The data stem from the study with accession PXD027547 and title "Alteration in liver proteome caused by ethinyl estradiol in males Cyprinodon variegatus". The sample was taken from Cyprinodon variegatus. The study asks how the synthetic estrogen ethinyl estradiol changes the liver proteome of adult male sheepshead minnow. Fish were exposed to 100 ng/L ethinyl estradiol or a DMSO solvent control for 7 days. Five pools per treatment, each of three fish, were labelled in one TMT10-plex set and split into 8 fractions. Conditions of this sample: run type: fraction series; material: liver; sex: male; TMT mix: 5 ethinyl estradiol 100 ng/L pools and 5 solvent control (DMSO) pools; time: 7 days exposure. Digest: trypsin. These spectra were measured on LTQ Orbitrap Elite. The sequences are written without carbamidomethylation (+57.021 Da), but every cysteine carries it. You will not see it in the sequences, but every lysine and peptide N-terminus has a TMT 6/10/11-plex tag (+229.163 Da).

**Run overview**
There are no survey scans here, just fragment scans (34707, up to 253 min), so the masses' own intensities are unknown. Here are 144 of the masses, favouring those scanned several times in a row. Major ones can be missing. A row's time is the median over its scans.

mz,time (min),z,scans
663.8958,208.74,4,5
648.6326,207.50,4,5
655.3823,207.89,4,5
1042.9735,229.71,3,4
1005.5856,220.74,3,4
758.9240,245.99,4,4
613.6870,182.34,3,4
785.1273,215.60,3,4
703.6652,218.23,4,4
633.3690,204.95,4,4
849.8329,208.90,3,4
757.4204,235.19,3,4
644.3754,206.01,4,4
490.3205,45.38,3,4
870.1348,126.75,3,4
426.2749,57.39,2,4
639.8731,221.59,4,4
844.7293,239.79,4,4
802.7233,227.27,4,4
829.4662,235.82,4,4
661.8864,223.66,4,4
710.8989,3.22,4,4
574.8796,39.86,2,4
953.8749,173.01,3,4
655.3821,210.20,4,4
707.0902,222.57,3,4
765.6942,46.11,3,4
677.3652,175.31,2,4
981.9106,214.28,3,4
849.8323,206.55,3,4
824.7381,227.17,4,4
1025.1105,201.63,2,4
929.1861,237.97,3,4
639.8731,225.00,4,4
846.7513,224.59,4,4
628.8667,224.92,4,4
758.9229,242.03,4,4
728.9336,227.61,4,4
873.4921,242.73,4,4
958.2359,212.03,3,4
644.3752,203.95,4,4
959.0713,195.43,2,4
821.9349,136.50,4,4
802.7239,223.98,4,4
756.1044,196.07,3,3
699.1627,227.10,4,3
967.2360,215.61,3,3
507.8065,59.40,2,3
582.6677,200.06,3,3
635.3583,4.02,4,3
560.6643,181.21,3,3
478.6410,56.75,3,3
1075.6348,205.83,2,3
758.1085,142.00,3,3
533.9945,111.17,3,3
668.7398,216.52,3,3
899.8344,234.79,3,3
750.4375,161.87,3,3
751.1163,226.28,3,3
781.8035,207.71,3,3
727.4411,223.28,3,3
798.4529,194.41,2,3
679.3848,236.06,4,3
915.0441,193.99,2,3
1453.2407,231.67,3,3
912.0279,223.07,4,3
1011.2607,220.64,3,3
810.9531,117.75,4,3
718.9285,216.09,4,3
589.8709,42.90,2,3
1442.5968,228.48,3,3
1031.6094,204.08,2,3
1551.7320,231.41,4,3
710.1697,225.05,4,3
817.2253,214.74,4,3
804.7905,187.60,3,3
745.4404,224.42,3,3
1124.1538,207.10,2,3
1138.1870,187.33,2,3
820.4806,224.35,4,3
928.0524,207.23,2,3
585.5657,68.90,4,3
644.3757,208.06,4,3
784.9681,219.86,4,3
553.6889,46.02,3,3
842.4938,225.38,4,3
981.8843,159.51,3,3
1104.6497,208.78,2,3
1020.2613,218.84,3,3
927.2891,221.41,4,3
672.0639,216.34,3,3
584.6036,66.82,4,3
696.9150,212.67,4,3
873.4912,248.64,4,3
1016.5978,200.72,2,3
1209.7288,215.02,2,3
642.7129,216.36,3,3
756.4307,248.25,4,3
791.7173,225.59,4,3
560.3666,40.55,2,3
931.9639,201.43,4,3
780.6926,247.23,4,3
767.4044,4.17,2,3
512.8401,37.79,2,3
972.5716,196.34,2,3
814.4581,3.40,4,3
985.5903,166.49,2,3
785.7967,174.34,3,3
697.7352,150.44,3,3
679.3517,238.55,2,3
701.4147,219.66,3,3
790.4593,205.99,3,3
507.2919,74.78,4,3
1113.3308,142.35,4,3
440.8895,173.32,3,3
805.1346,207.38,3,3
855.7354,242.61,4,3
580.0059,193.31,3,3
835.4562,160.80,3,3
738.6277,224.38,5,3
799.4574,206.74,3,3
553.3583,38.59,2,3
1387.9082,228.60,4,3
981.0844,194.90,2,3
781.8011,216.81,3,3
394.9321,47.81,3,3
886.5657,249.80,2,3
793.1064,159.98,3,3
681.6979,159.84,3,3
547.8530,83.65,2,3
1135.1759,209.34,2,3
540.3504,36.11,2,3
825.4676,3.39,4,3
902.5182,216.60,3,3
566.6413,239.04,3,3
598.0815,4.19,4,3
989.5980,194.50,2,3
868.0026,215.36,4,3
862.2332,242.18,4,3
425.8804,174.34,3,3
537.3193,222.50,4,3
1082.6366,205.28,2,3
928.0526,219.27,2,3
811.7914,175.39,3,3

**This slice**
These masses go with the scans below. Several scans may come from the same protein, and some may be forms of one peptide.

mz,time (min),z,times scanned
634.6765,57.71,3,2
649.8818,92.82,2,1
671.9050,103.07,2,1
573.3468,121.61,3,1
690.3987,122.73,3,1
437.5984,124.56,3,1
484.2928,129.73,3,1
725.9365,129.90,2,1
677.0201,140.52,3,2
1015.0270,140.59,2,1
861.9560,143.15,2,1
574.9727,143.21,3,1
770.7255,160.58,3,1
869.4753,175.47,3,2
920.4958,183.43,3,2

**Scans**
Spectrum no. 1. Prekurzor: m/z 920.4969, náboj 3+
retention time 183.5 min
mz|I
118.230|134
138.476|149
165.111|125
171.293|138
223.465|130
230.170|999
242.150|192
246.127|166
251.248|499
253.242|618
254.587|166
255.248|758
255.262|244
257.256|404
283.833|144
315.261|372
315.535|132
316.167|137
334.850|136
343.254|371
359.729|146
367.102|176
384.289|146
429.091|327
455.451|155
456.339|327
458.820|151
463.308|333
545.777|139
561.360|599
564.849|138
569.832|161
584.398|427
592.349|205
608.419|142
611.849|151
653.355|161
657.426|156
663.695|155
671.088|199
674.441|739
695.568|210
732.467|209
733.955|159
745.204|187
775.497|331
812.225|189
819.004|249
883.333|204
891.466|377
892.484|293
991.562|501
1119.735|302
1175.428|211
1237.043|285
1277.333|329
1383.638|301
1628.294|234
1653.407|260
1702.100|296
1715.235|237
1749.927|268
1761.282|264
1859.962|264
Peak assignments:
- 463.308: y2+ +SK
- 592.349: y3+ +E
- 891.466: y6+ +GNQ
- 561.360: b3+ +FLA
- 674.441: b4+ +I
- 775.497: b5+ +T
- 991.562: b7+ +TD
- 230.170: intact tag
Candidate: FLAITTDCLQLLSYGNQESK, fairly high, 90%
Protein: Junction plakoglobin a (A0A3Q2EG32)

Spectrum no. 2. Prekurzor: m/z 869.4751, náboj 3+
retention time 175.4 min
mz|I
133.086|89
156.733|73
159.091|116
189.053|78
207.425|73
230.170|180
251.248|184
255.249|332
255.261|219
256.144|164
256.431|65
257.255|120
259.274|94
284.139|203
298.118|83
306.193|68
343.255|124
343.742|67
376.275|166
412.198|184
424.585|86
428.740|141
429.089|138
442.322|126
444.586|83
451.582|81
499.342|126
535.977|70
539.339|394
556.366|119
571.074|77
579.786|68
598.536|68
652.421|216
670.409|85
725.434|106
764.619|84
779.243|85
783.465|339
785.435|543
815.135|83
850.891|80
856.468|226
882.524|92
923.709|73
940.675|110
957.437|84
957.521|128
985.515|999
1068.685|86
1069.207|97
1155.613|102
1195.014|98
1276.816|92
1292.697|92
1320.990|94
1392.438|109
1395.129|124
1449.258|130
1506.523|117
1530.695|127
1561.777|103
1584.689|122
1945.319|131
Peak assignments:
- 376.275: y1+ +K
- 539.339: y2+ +Y
- 652.421: y3+ +L
- 783.465: y4+ +M
- 882.524: y5+ +V
- 343.255: b1+ +I
- 442.322: b2+ +V
- 499.342: b3+ +G
- 556.366: b4+ +G
- 670.409: b5+ +N
- 785.435: b6+ +D
- 856.468: b7+ +A
- 985.515: b8+ +E
- 1155.613: b10+ +VA
- 957.521: a8+
- 256.144: internal PW-CO
- 284.139: internal PW
- 412.198: internal PWQ
- 159.091: immonium W
- 230.170: intact tag
Candidate: IVGGNDAEVASAPWQVMLYK, high, 99%
Protein: Prothrombin (A0A3Q2CDX6)

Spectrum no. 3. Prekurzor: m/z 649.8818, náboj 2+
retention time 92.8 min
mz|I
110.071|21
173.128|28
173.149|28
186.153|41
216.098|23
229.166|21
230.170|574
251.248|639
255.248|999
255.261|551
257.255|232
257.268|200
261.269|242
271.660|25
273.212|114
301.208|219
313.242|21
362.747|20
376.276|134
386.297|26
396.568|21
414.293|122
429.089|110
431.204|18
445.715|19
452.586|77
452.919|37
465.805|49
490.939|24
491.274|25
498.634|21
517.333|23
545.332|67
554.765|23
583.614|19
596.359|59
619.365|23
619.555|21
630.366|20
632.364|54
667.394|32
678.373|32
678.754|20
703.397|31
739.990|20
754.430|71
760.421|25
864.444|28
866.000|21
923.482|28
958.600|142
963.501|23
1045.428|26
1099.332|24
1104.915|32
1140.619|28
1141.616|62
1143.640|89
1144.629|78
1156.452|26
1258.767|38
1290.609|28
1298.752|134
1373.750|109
Peak assignments:
- 376.276: y1+ +K
- 596.359: y3+ +GY
- 667.394: y4+ +A
- 754.430: y5+ +S
- 301.208: b1+ +A
- 414.293: b2+ +L
- 545.332: b3+ +M
- 632.364: b4+ +S
- 703.397: b5+ +A
- 760.421: b6+ +G
- 923.482: b7+ +Y
- 491.274: y7-NH3++
- 273.212: a1+
- 386.297: a2+
- 517.333: a3+
- 1298.752: parent+
- 230.170: intact tag
Candidate: ALMSAGYK, high, 99%
Protein: Prothrombin (A0A3Q2CDX6)

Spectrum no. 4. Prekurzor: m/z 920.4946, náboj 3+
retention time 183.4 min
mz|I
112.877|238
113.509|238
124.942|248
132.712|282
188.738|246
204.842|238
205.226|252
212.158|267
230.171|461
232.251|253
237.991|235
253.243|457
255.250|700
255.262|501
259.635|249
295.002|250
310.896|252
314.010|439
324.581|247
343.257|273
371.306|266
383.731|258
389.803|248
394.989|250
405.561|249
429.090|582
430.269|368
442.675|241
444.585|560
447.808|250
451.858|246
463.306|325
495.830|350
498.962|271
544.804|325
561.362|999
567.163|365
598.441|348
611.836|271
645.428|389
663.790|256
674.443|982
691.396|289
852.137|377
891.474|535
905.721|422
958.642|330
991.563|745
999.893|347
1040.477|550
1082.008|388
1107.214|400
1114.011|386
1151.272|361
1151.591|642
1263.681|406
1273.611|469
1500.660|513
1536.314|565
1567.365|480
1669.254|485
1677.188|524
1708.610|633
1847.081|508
Same precursor as scan 1 and at about the same time. Shared peaks include scan 1's b3+, b4+, b7+, y2+ and y6+.
Peak assignments:
- 463.306: y2+ +SK
- 891.474: y6+
- 561.362: b3+ +FLA
- 674.443: b4+ +I
- 991.563: b7+ +TTD
- 1151.591: b8+ +C
- 230.171: intact tag
Candidate: FLAITTDCLQLLSYGNQESK, fairly high, 90%
Protein: Junction plakoglobin a (A0A3Q2EG32)

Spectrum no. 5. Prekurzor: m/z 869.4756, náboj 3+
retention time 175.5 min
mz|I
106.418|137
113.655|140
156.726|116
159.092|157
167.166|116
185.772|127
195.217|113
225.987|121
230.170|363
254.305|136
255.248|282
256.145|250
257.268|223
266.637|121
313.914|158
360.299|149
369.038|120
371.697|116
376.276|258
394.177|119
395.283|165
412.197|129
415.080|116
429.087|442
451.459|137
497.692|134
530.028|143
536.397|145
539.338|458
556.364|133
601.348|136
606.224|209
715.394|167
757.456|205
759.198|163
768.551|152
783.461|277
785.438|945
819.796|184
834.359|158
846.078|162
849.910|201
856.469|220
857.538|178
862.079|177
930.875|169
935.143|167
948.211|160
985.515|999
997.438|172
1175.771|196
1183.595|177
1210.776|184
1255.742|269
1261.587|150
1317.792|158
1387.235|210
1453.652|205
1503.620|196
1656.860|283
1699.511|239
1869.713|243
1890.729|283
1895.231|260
The same precursor as scan 2 and at about the same time. Recurring here: that scan's b4+, b6+, b7+, b8+, y1+, y2+ and y4+.
Peak assignments:
- 376.276: y1+ +K
- 539.338: y2+ +Y
- 783.461: y4+ +ML
- 556.364: b4+
- 785.438: b6+ +ND
- 856.469: b7+ +A
- 985.515: b8+ +E
- 412.197: internal PWQ
- 159.092: immonium W
- 230.170: intact tag
Candidate: IVGGNDAEVASAPWQVMLYK, fairly high, 90%
Protein: Prothrombin (A0A3Q2CDX6)

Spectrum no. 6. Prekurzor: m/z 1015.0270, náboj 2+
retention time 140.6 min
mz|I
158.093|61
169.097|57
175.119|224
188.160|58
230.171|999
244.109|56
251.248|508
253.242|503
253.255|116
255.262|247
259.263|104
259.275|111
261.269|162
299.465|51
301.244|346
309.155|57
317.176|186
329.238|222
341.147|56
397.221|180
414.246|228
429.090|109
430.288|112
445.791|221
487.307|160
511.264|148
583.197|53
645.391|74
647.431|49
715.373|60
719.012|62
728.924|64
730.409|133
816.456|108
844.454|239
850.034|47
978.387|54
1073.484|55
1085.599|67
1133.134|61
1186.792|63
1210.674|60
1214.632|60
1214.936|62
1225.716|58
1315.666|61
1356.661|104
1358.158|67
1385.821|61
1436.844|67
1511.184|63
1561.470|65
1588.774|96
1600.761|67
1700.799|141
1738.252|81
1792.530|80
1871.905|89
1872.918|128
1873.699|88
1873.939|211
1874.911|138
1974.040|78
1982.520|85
Peak assignments:
- 175.119: y1+ +R
- 414.246: y4+ +PAA
- 1356.661: y12+
- 1700.799: y15+ +TGW
- 329.238: b1+ +V
- 430.288: b2+ +T
- 487.307: b3+ +G
- 730.409: b5+ +WG
- 844.454: b6+ +N
- 1085.599: b8+ +LQ
- 1214.632: b9+ +E
- 1315.666: b10+ +T
- 158.093: y1-NH3+
- 397.221: y4-NH3+
- 511.264: y5-NH3+
- 301.244: a1+
- 816.456: a6+
- 230.171: intact tag
Candidate: VTGWGNLQETWNPAAR, high, 99%
Protein: Prothrombin (A0A3Q2CDX6)

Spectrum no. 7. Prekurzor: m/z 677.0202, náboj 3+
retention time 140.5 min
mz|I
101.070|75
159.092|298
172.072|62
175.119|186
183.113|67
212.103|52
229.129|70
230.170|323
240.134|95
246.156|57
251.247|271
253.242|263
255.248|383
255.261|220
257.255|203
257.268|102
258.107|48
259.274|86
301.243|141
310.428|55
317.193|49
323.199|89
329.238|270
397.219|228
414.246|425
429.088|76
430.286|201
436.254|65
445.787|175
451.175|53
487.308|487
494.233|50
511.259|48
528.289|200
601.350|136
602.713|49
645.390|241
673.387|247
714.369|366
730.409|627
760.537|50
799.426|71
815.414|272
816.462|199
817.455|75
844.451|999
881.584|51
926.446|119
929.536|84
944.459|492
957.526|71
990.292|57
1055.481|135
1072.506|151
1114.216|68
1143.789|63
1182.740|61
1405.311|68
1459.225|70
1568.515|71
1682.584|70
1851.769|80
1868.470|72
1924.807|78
The same neutral mass as scan 6, in a different charge state and at about the same time. Recurring here: scan 6's b1+, b2+, b3+, b5+, b6+, y1+ and y4+.
Peak assignments:
- 175.119: y1+ +R
- 246.156: y2+ +A
- 317.193: y3+ +A
- 414.246: y4+ +P
- 528.289: y5+ +N
- 714.369: y6+ +W
- 815.414: y7+ +T
- 944.459: y8+ +E
- 329.238: b1+ +V
- 430.286: b2+ +T
- 487.308: b3+ +G
- 673.387: b4+ +W
- 730.409: b5+ +G
- 844.451: b6+ +N
- 957.526: b7+ +L
- 229.129: y2-NH3+
- 397.219: y4-NH3+
- 511.259: y5-NH3+
- 926.446: y8-H2O+
- 1055.481: y9-NH3+
- 301.243: a1+
- 645.390: a4+
- 816.462: a6+
- 929.536: a7+
- 172.072: internal GN
- 212.103: internal NP
- 240.134: internal PAA
- 258.107: internal QE
- 101.070: immonium Q
- 159.092: immonium W
- 230.170: intact tag
Candidate: VTGWGNLQETWNPAAR, high, 99%
Protein: Prothrombin (A0A3Q2CDX6)

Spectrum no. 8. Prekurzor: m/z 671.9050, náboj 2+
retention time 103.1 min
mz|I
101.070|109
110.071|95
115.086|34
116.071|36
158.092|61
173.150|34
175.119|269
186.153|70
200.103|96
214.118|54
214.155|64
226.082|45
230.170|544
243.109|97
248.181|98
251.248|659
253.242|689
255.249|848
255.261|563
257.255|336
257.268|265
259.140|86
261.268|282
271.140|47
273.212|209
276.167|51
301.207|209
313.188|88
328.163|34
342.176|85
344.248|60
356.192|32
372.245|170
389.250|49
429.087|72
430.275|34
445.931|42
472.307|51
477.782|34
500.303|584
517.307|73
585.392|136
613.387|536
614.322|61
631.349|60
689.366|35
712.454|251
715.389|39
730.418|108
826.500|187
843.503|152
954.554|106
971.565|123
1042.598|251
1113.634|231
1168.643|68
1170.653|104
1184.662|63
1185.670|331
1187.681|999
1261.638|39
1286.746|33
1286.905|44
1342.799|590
Peak assignments:
- 175.119: y1+ +R
- 276.167: y2+ +T
- 389.250: y3+ +L
- 517.307: y4+ +Q
- 631.349: y5+ +N
- 730.418: y6+ +V
- 843.503: y7+ +I
- 971.565: y8+ +Q
- 1042.598: y9+ +A
- 301.207: b1+ +A
- 372.245: b2+ +A
- 500.303: b3+ +Q
- 613.387: b4+ +I
- 712.454: b5+ +V
- 826.500: b6+ +N
- 954.554: b7+ +Q
- 158.092: y1-NH3+
- 259.140: y2-NH3+
- 614.322: y5-NH3+
- 273.212: a1+
- 344.248: a2+
- 472.307: a3+
- 585.392: a4+
- 1342.799: parent+
- 313.188: internal AQI
- 342.176: internal VNQ
- 356.192: internal NQL
- 101.070: immonium Q
- 230.170: intact tag
Candidate: AAQIVNQLTR, high, 99%
Protein: Junction plakoglobin a (A0A3Q2EG32)

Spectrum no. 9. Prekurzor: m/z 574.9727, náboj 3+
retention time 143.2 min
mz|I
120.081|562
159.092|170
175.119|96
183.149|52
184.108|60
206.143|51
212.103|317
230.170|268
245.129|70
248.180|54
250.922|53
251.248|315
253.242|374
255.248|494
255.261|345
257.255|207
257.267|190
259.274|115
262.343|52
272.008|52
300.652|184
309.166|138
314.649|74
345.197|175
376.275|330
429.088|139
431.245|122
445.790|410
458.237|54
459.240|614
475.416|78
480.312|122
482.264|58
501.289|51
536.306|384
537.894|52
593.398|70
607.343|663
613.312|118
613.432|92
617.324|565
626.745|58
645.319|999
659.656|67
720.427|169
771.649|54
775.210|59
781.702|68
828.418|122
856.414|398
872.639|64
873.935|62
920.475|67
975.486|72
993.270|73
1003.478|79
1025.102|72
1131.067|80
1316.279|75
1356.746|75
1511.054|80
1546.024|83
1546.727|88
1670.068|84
Peak assignments:
- 376.275: y1+ +K
- 536.306: y2+ +C
- 607.343: y3+ +A
- 720.427: y4+ +L
- 345.197: b1+ +D
- 459.240: b2+ +N
- 645.319: b3+ +W
- 856.414: b5+ +PN
- 1003.478: b6+ +F
- 431.245: a2+
- 617.324: a3+
- 828.418: a5+
- 975.486: a6+
- 184.108: internal PN-CO
- 212.103: internal PN
- 120.081: immonium F
- 159.092: immonium W
- 230.170: intact tag
Candidate: DNWPNFLACK, high, 99%
Protein: NADH dehydrogenase [ubiquinone] 1 beta subcomplex subunit 7 (A0A3Q2DYE1)

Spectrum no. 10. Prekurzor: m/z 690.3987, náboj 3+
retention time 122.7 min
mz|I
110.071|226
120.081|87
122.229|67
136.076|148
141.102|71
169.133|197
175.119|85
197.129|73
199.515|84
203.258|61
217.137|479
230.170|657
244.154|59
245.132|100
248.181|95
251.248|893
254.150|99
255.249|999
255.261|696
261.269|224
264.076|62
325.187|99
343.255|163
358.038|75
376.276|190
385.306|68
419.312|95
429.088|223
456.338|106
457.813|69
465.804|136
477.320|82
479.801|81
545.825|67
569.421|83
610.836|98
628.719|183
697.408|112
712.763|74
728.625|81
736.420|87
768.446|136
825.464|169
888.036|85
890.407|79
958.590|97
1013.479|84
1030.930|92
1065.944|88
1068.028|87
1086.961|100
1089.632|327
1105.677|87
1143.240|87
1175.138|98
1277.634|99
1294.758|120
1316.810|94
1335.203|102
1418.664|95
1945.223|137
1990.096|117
Peak assignments:
- 376.276: y1+ +K
- 477.320: y2+ +T
- 736.420: y4+ +QM
- 343.255: b1+ +L
- 958.590: b4+ +KEE
- 479.801: b4++
- 1089.632: b5+ +M
- 610.836: b6++ +M
- 230.170: intact tag
Candidate: LKEEMMIQMTK, fairly high, 90%
Protein: Calcium binding and coiled-coil domain 2 (A0A3Q2E2Y1)

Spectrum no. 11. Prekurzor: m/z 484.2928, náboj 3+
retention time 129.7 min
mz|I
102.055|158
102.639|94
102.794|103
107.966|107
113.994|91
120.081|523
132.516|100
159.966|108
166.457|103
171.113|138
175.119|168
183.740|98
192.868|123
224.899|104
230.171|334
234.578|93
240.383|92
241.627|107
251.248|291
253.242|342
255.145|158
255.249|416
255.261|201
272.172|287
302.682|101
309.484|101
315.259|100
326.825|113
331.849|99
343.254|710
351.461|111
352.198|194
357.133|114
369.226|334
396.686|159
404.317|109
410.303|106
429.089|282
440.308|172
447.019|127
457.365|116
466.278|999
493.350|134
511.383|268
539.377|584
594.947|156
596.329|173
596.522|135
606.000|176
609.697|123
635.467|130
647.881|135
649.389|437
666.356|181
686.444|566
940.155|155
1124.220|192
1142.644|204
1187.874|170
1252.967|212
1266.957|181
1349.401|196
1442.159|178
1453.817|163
Peak assignments:
- 175.119: y1+ +R
- 272.172: y2+ +P
- 369.226: y3+ +P
- 466.278: y4+ +P
- 666.356: y6+ +AE
- 343.254: b1+ +L
- 440.308: b2+ +P
- 539.377: b3+ +V
- 686.444: b4+ +F
- 255.145: y2-NH3+
- 352.198: y3-NH3+
- 315.259: a1+
- 511.383: a3+
- 102.055: immonium E
- 120.081: immonium F
- 230.171: intact tag
Candidate: LPVFVAEPPPR, high, 99%
Protein: 5'-AMP-activated protein kinase catalytic subunit alpha-1 (A0A3Q2CI19)

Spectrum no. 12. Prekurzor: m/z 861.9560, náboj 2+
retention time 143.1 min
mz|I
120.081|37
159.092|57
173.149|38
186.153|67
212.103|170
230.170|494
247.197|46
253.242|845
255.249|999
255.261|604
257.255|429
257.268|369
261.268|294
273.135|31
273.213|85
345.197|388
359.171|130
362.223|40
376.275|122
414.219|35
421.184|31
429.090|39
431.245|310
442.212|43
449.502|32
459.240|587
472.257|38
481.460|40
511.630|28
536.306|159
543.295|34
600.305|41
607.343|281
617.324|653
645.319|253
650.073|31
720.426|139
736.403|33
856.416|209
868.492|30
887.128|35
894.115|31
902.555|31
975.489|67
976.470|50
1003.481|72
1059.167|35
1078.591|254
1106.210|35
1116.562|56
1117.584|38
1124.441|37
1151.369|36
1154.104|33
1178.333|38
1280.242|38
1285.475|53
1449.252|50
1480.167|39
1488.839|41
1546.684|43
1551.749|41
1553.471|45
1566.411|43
The same neutral mass as scan 9, at another charge and at about the same time. The peaks in common include scan 9's b2+, b3+, b5+, b6+, y1+, y2+, y3+ and y4+.
Peak assignments:
- 376.275: y1+ +K
- 536.306: y2+ +C
- 607.343: y3+ +A
- 720.426: y4+ +L
- 1078.591: y7+ +PNF
- 345.197: b1+ +D
- 459.240: b2+ +N
- 645.319: b3+ +W
- 856.416: b5+ +PN
- 1003.481: b6+ +F
- 1116.562: b7+ +L
- 442.212: b2-NH3+
- 431.245: a2+
- 617.324: a3+
- 975.489: a6+
- 359.171: internal PNF
- 472.257: internal PNFL
- 543.295: internal PNFLA
- 120.081: immonium F
- 159.092: immonium W
- 230.170: intact tag
Candidate: DNWPNFLACK, high, 99%
Protein: NADH dehydrogenase [ubiquinone] 1 beta subcomplex subunit 7 (A0A3Q2DYE1)

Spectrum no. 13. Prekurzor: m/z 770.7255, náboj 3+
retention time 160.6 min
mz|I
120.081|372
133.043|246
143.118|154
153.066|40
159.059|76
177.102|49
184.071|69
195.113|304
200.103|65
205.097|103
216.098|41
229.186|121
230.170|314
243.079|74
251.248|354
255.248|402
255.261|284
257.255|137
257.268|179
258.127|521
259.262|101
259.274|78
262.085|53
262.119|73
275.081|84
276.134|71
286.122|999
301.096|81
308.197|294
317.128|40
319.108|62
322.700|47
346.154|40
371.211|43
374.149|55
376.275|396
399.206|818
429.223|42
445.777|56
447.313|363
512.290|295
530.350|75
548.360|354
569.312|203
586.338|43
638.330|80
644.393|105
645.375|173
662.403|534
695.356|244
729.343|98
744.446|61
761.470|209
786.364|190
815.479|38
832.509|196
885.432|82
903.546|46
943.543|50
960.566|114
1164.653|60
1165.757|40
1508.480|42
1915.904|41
Peak assignments: none
Candidate: not identified

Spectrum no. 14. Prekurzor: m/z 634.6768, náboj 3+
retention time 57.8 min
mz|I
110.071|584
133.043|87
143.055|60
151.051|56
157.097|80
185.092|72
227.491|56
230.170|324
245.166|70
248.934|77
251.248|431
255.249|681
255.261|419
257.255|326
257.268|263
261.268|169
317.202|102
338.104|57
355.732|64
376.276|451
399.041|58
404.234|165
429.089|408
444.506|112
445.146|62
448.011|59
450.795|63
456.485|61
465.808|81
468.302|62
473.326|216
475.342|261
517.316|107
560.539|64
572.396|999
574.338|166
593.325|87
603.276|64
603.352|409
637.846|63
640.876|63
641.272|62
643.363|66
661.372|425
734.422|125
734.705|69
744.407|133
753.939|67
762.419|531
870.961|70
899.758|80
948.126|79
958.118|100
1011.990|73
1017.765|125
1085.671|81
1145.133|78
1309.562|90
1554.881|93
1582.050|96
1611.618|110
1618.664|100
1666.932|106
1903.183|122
Peak assignments:
- 376.276: y1+ +K
- 475.342: y2+ +V
- 572.396: y3+ +P
- 317.202: b1+ +S
- 404.234: b2+ +S
- 517.316: b3+ +I
- 574.338: b4+ +G
- 661.372: b5+ +S
- 762.419: b6+ +T
- 643.363: b5-H2O+
- 744.407: b6-H2O+
- 734.422: a6+
- 110.071: immonium H
- 133.043: immonium C(cam)
- 230.170: intact tag
Candidate: SSIGSTPSCSHPVK, high, 99%
Protein: Zgc:162816 (A0A3Q2E803)

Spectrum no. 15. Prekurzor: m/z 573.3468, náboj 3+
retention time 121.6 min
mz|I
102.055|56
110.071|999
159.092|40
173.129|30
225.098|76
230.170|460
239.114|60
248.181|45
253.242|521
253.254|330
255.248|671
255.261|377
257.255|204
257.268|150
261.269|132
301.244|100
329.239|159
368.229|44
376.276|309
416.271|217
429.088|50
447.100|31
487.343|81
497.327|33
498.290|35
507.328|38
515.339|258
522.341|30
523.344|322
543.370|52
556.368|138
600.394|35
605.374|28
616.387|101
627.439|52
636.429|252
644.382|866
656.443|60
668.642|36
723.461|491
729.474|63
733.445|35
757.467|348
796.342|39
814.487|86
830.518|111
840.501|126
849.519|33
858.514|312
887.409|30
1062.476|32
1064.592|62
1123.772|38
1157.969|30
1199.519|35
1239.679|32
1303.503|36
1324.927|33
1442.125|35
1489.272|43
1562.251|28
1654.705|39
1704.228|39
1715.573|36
Peak assignments:
- 376.276: y1+ +K
- 523.344: y2+ +F
- 636.429: y3+ +L
- 723.461: y4+ +S
- 329.239: b1+ +V
- 416.271: b2+ +S
- 515.339: b3+ +V
- 644.382: b4+ +E
- 757.467: b5+ +L
- 858.514: b6+ +T
- 498.290: b7++ +H
- 497.327: b3-H2O+
- 840.501: b6-H2O+
- 1064.592: b8-H2O+
- 301.244: a1+
- 487.343: a3+
- 616.387: a4+
- 729.474: a5+
- 830.518: a6+
- 225.098: internal HS
- 239.114: internal TH
- 102.055: immonium E
- 110.071: immonium H
- 230.170: intact tag
Candidate: VSVELTHSLFK, high, 99%
Protein: Junction plakoglobin a (A0A3Q2EG32)

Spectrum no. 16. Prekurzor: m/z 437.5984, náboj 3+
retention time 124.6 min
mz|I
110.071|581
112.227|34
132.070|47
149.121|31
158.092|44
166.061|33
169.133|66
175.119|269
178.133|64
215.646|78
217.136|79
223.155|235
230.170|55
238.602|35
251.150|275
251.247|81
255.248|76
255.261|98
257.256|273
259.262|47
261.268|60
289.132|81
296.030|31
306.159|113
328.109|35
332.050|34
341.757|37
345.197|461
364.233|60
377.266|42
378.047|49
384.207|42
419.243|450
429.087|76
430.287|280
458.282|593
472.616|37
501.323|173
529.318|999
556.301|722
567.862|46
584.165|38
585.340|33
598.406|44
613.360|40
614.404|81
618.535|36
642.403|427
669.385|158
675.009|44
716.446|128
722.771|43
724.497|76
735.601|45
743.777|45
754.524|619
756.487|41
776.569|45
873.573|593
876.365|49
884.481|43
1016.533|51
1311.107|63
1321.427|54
Peak assignments:
- 175.119: y1+ +R
- 306.159: y2+ +M
- 419.243: y3+ +L
- 556.301: y4+ +H
- 669.385: y5+ +L
- 345.197: b1+ +D
- 458.282: b2+ +I
- 529.318: b3+ +A
- 642.403: b4+ +L
- 158.092: y1-NH3+
- 289.132: y2-NH3+
- 430.287: a2+
- 501.323: a3+
- 614.404: a4+
- 223.155: internal LH-CO
- 251.150: internal LH
- 364.233: internal LLH
- 110.071: immonium H
- 230.170: intact tag
Candidate: DIALLHLMR, high, 99%
Protein: Prothrombin (A0A3Q2CDX6)

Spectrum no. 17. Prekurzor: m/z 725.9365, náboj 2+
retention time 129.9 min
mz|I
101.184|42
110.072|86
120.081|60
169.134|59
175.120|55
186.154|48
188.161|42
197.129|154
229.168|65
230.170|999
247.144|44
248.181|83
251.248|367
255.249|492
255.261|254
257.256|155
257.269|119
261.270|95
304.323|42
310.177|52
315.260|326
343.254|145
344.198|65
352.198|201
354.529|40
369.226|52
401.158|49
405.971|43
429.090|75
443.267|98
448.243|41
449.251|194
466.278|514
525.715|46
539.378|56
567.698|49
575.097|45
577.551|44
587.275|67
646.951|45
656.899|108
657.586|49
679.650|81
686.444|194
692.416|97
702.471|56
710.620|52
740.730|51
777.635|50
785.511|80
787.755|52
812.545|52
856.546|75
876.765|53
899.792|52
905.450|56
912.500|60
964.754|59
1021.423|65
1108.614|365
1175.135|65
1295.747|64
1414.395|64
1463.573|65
The same neutral mass as scan 11, at another charge and at about the same time. Shared peaks include scan 11's b1+, b3+, b4+, y1+, y3+ and y4+.
Peak assignments:
- 175.120: y1+ +R
- 369.226: y3+ +PP
- 466.278: y4+ +P
- 912.500: y8+
- 1108.614: y10+ +PV
- 343.254: b1+ +L
- 539.378: b3+ +PV
- 686.444: b4+ +F
- 785.511: b5+ +V
- 856.546: b6+ +A
- 352.198: y3-NH3+
- 449.251: y4-NH3+
- 448.243: y8-NH3++
- 315.260: a1+
- 344.198: internal PVF
- 443.267: internal PVFV
- 120.081: immonium F
- 230.170: intact tag
Candidate: LPVFVAEPPPR, high, 99%
Protein: 5'-AMP-activated protein kinase catalytic subunit alpha-1 (A0A3Q2CI19)

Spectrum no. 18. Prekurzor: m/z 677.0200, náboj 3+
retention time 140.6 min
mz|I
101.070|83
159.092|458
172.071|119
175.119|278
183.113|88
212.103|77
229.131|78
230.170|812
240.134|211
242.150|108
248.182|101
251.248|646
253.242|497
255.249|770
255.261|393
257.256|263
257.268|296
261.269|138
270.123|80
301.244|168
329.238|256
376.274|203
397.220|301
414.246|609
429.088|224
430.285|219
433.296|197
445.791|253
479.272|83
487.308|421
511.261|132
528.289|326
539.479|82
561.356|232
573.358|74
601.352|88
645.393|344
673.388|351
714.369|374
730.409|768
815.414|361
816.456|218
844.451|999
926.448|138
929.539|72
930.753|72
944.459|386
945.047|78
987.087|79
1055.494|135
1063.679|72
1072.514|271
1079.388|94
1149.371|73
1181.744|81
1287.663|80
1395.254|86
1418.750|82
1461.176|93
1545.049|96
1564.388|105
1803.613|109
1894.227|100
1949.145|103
Same precursor as scan 7 and at about the same time. The peaks in common include scan 7's b5+, b6+, y1+, y4+, y5+, y6+, y7+ and y8+.
Peak assignments:
- 175.119: y1+ +R
- 414.246: y4+ +PAA
- 528.289: y5+ +N
- 714.369: y6+ +W
- 815.414: y7+ +T
- 944.459: y8+ +E
- 1072.514: y9+ +Q
- 329.238: b1+ +V
- 430.285: b2+ +T
- 487.308: b3+ +G
- 673.388: b4+ +W
- 730.409: b5+ +G
- 844.451: b6+ +N
- 229.131: y2-NH3+
- 397.220: y4-NH3+
- 511.261: y5-NH3+
- 926.448: y8-H2O+
- 1055.494: y9-NH3+
- 301.244: a1+
- 645.393: a4+
- 816.456: a6+
- 172.071: internal GN
- 212.103: internal NP
- 240.134: internal PAA
- 242.150: internal LQ
- 101.070: immonium Q
- 159.092: immonium W
- 230.170: intact tag
Candidate: VTGWGNLQETWNPAAR, high, 99%
Protein: Prothrombin (A0A3Q2CDX6)

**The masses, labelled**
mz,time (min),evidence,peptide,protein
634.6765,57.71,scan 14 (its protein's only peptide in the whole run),SSIGSTPSCSHPVK,Zgc:162816 (A0A3Q2E803) (rests on one peptide)
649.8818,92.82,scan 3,ALMSAGYK,Prothrombin (A0A3Q2CDX6)
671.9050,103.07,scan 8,AAQIVNQLTR,Junction plakoglobin a (A0A3Q2EG32)
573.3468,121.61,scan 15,VSVELTHSLFK,Junction plakoglobin a (A0A3Q2EG32)
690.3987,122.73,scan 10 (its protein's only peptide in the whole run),LKEEMMIQMTK,Calcium binding and coiled-coil domain 2 (A0A3Q2E2Y1) (rests on one peptide)
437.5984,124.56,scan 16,DIALLHLMR,Prothrombin (A0A3Q2CDX6)
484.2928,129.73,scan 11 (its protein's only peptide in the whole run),LPVFVAEPPPR,5'-AMP-activated protein kinase catalytic subunit alpha-1 (A0A3Q2CI19) (rests on one peptide)
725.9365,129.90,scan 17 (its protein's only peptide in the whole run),LPVFVAEPPPR,5'-AMP-activated protein kinase catalytic subunit alpha-1 (A0A3Q2CI19) (rests on one peptide)
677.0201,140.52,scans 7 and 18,VTGWGNLQETWNPAAR,Prothrombin (A0A3Q2CDX6)
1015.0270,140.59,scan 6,VTGWGNLQETWNPAAR,Prothrombin (A0A3Q2CDX6)
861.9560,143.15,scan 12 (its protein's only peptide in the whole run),DNWPNFLACK,NADH dehydrogenase [ubiquinone] 1 beta subcomplex subunit 7 (A0A3Q2DYE1) (rests on one peptide)
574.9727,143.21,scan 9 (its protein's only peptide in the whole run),DNWPNFLACK,NADH dehydrogenase [ubiquinone] 1 beta subcomplex subunit 7 (A0A3Q2DYE1) (rests on one peptide)
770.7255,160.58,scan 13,no label,-
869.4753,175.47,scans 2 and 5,IVGGNDAEVASAPWQVMLYK,Prothrombin (A0A3Q2CDX6)
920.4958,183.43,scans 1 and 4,FLAITTDCLQLLSYGNQESK,Junction plakoglobin a (A0A3Q2EG32)

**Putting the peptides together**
- Scans 1, 4, 8 and 15: 3 peptides of Junction plakoglobin a (A0A3Q2EG32). These scans cover residues 151-160, 273-292 and 652-662 of its 724 residues.
- Scans 2, 3, 5, 6, 7, 16 and 18: 4 peptides of Prothrombin (A0A3Q2CDX6). These scans cover residues 360-379, 458-466, 487-494 and 497-512 of its 620 residues.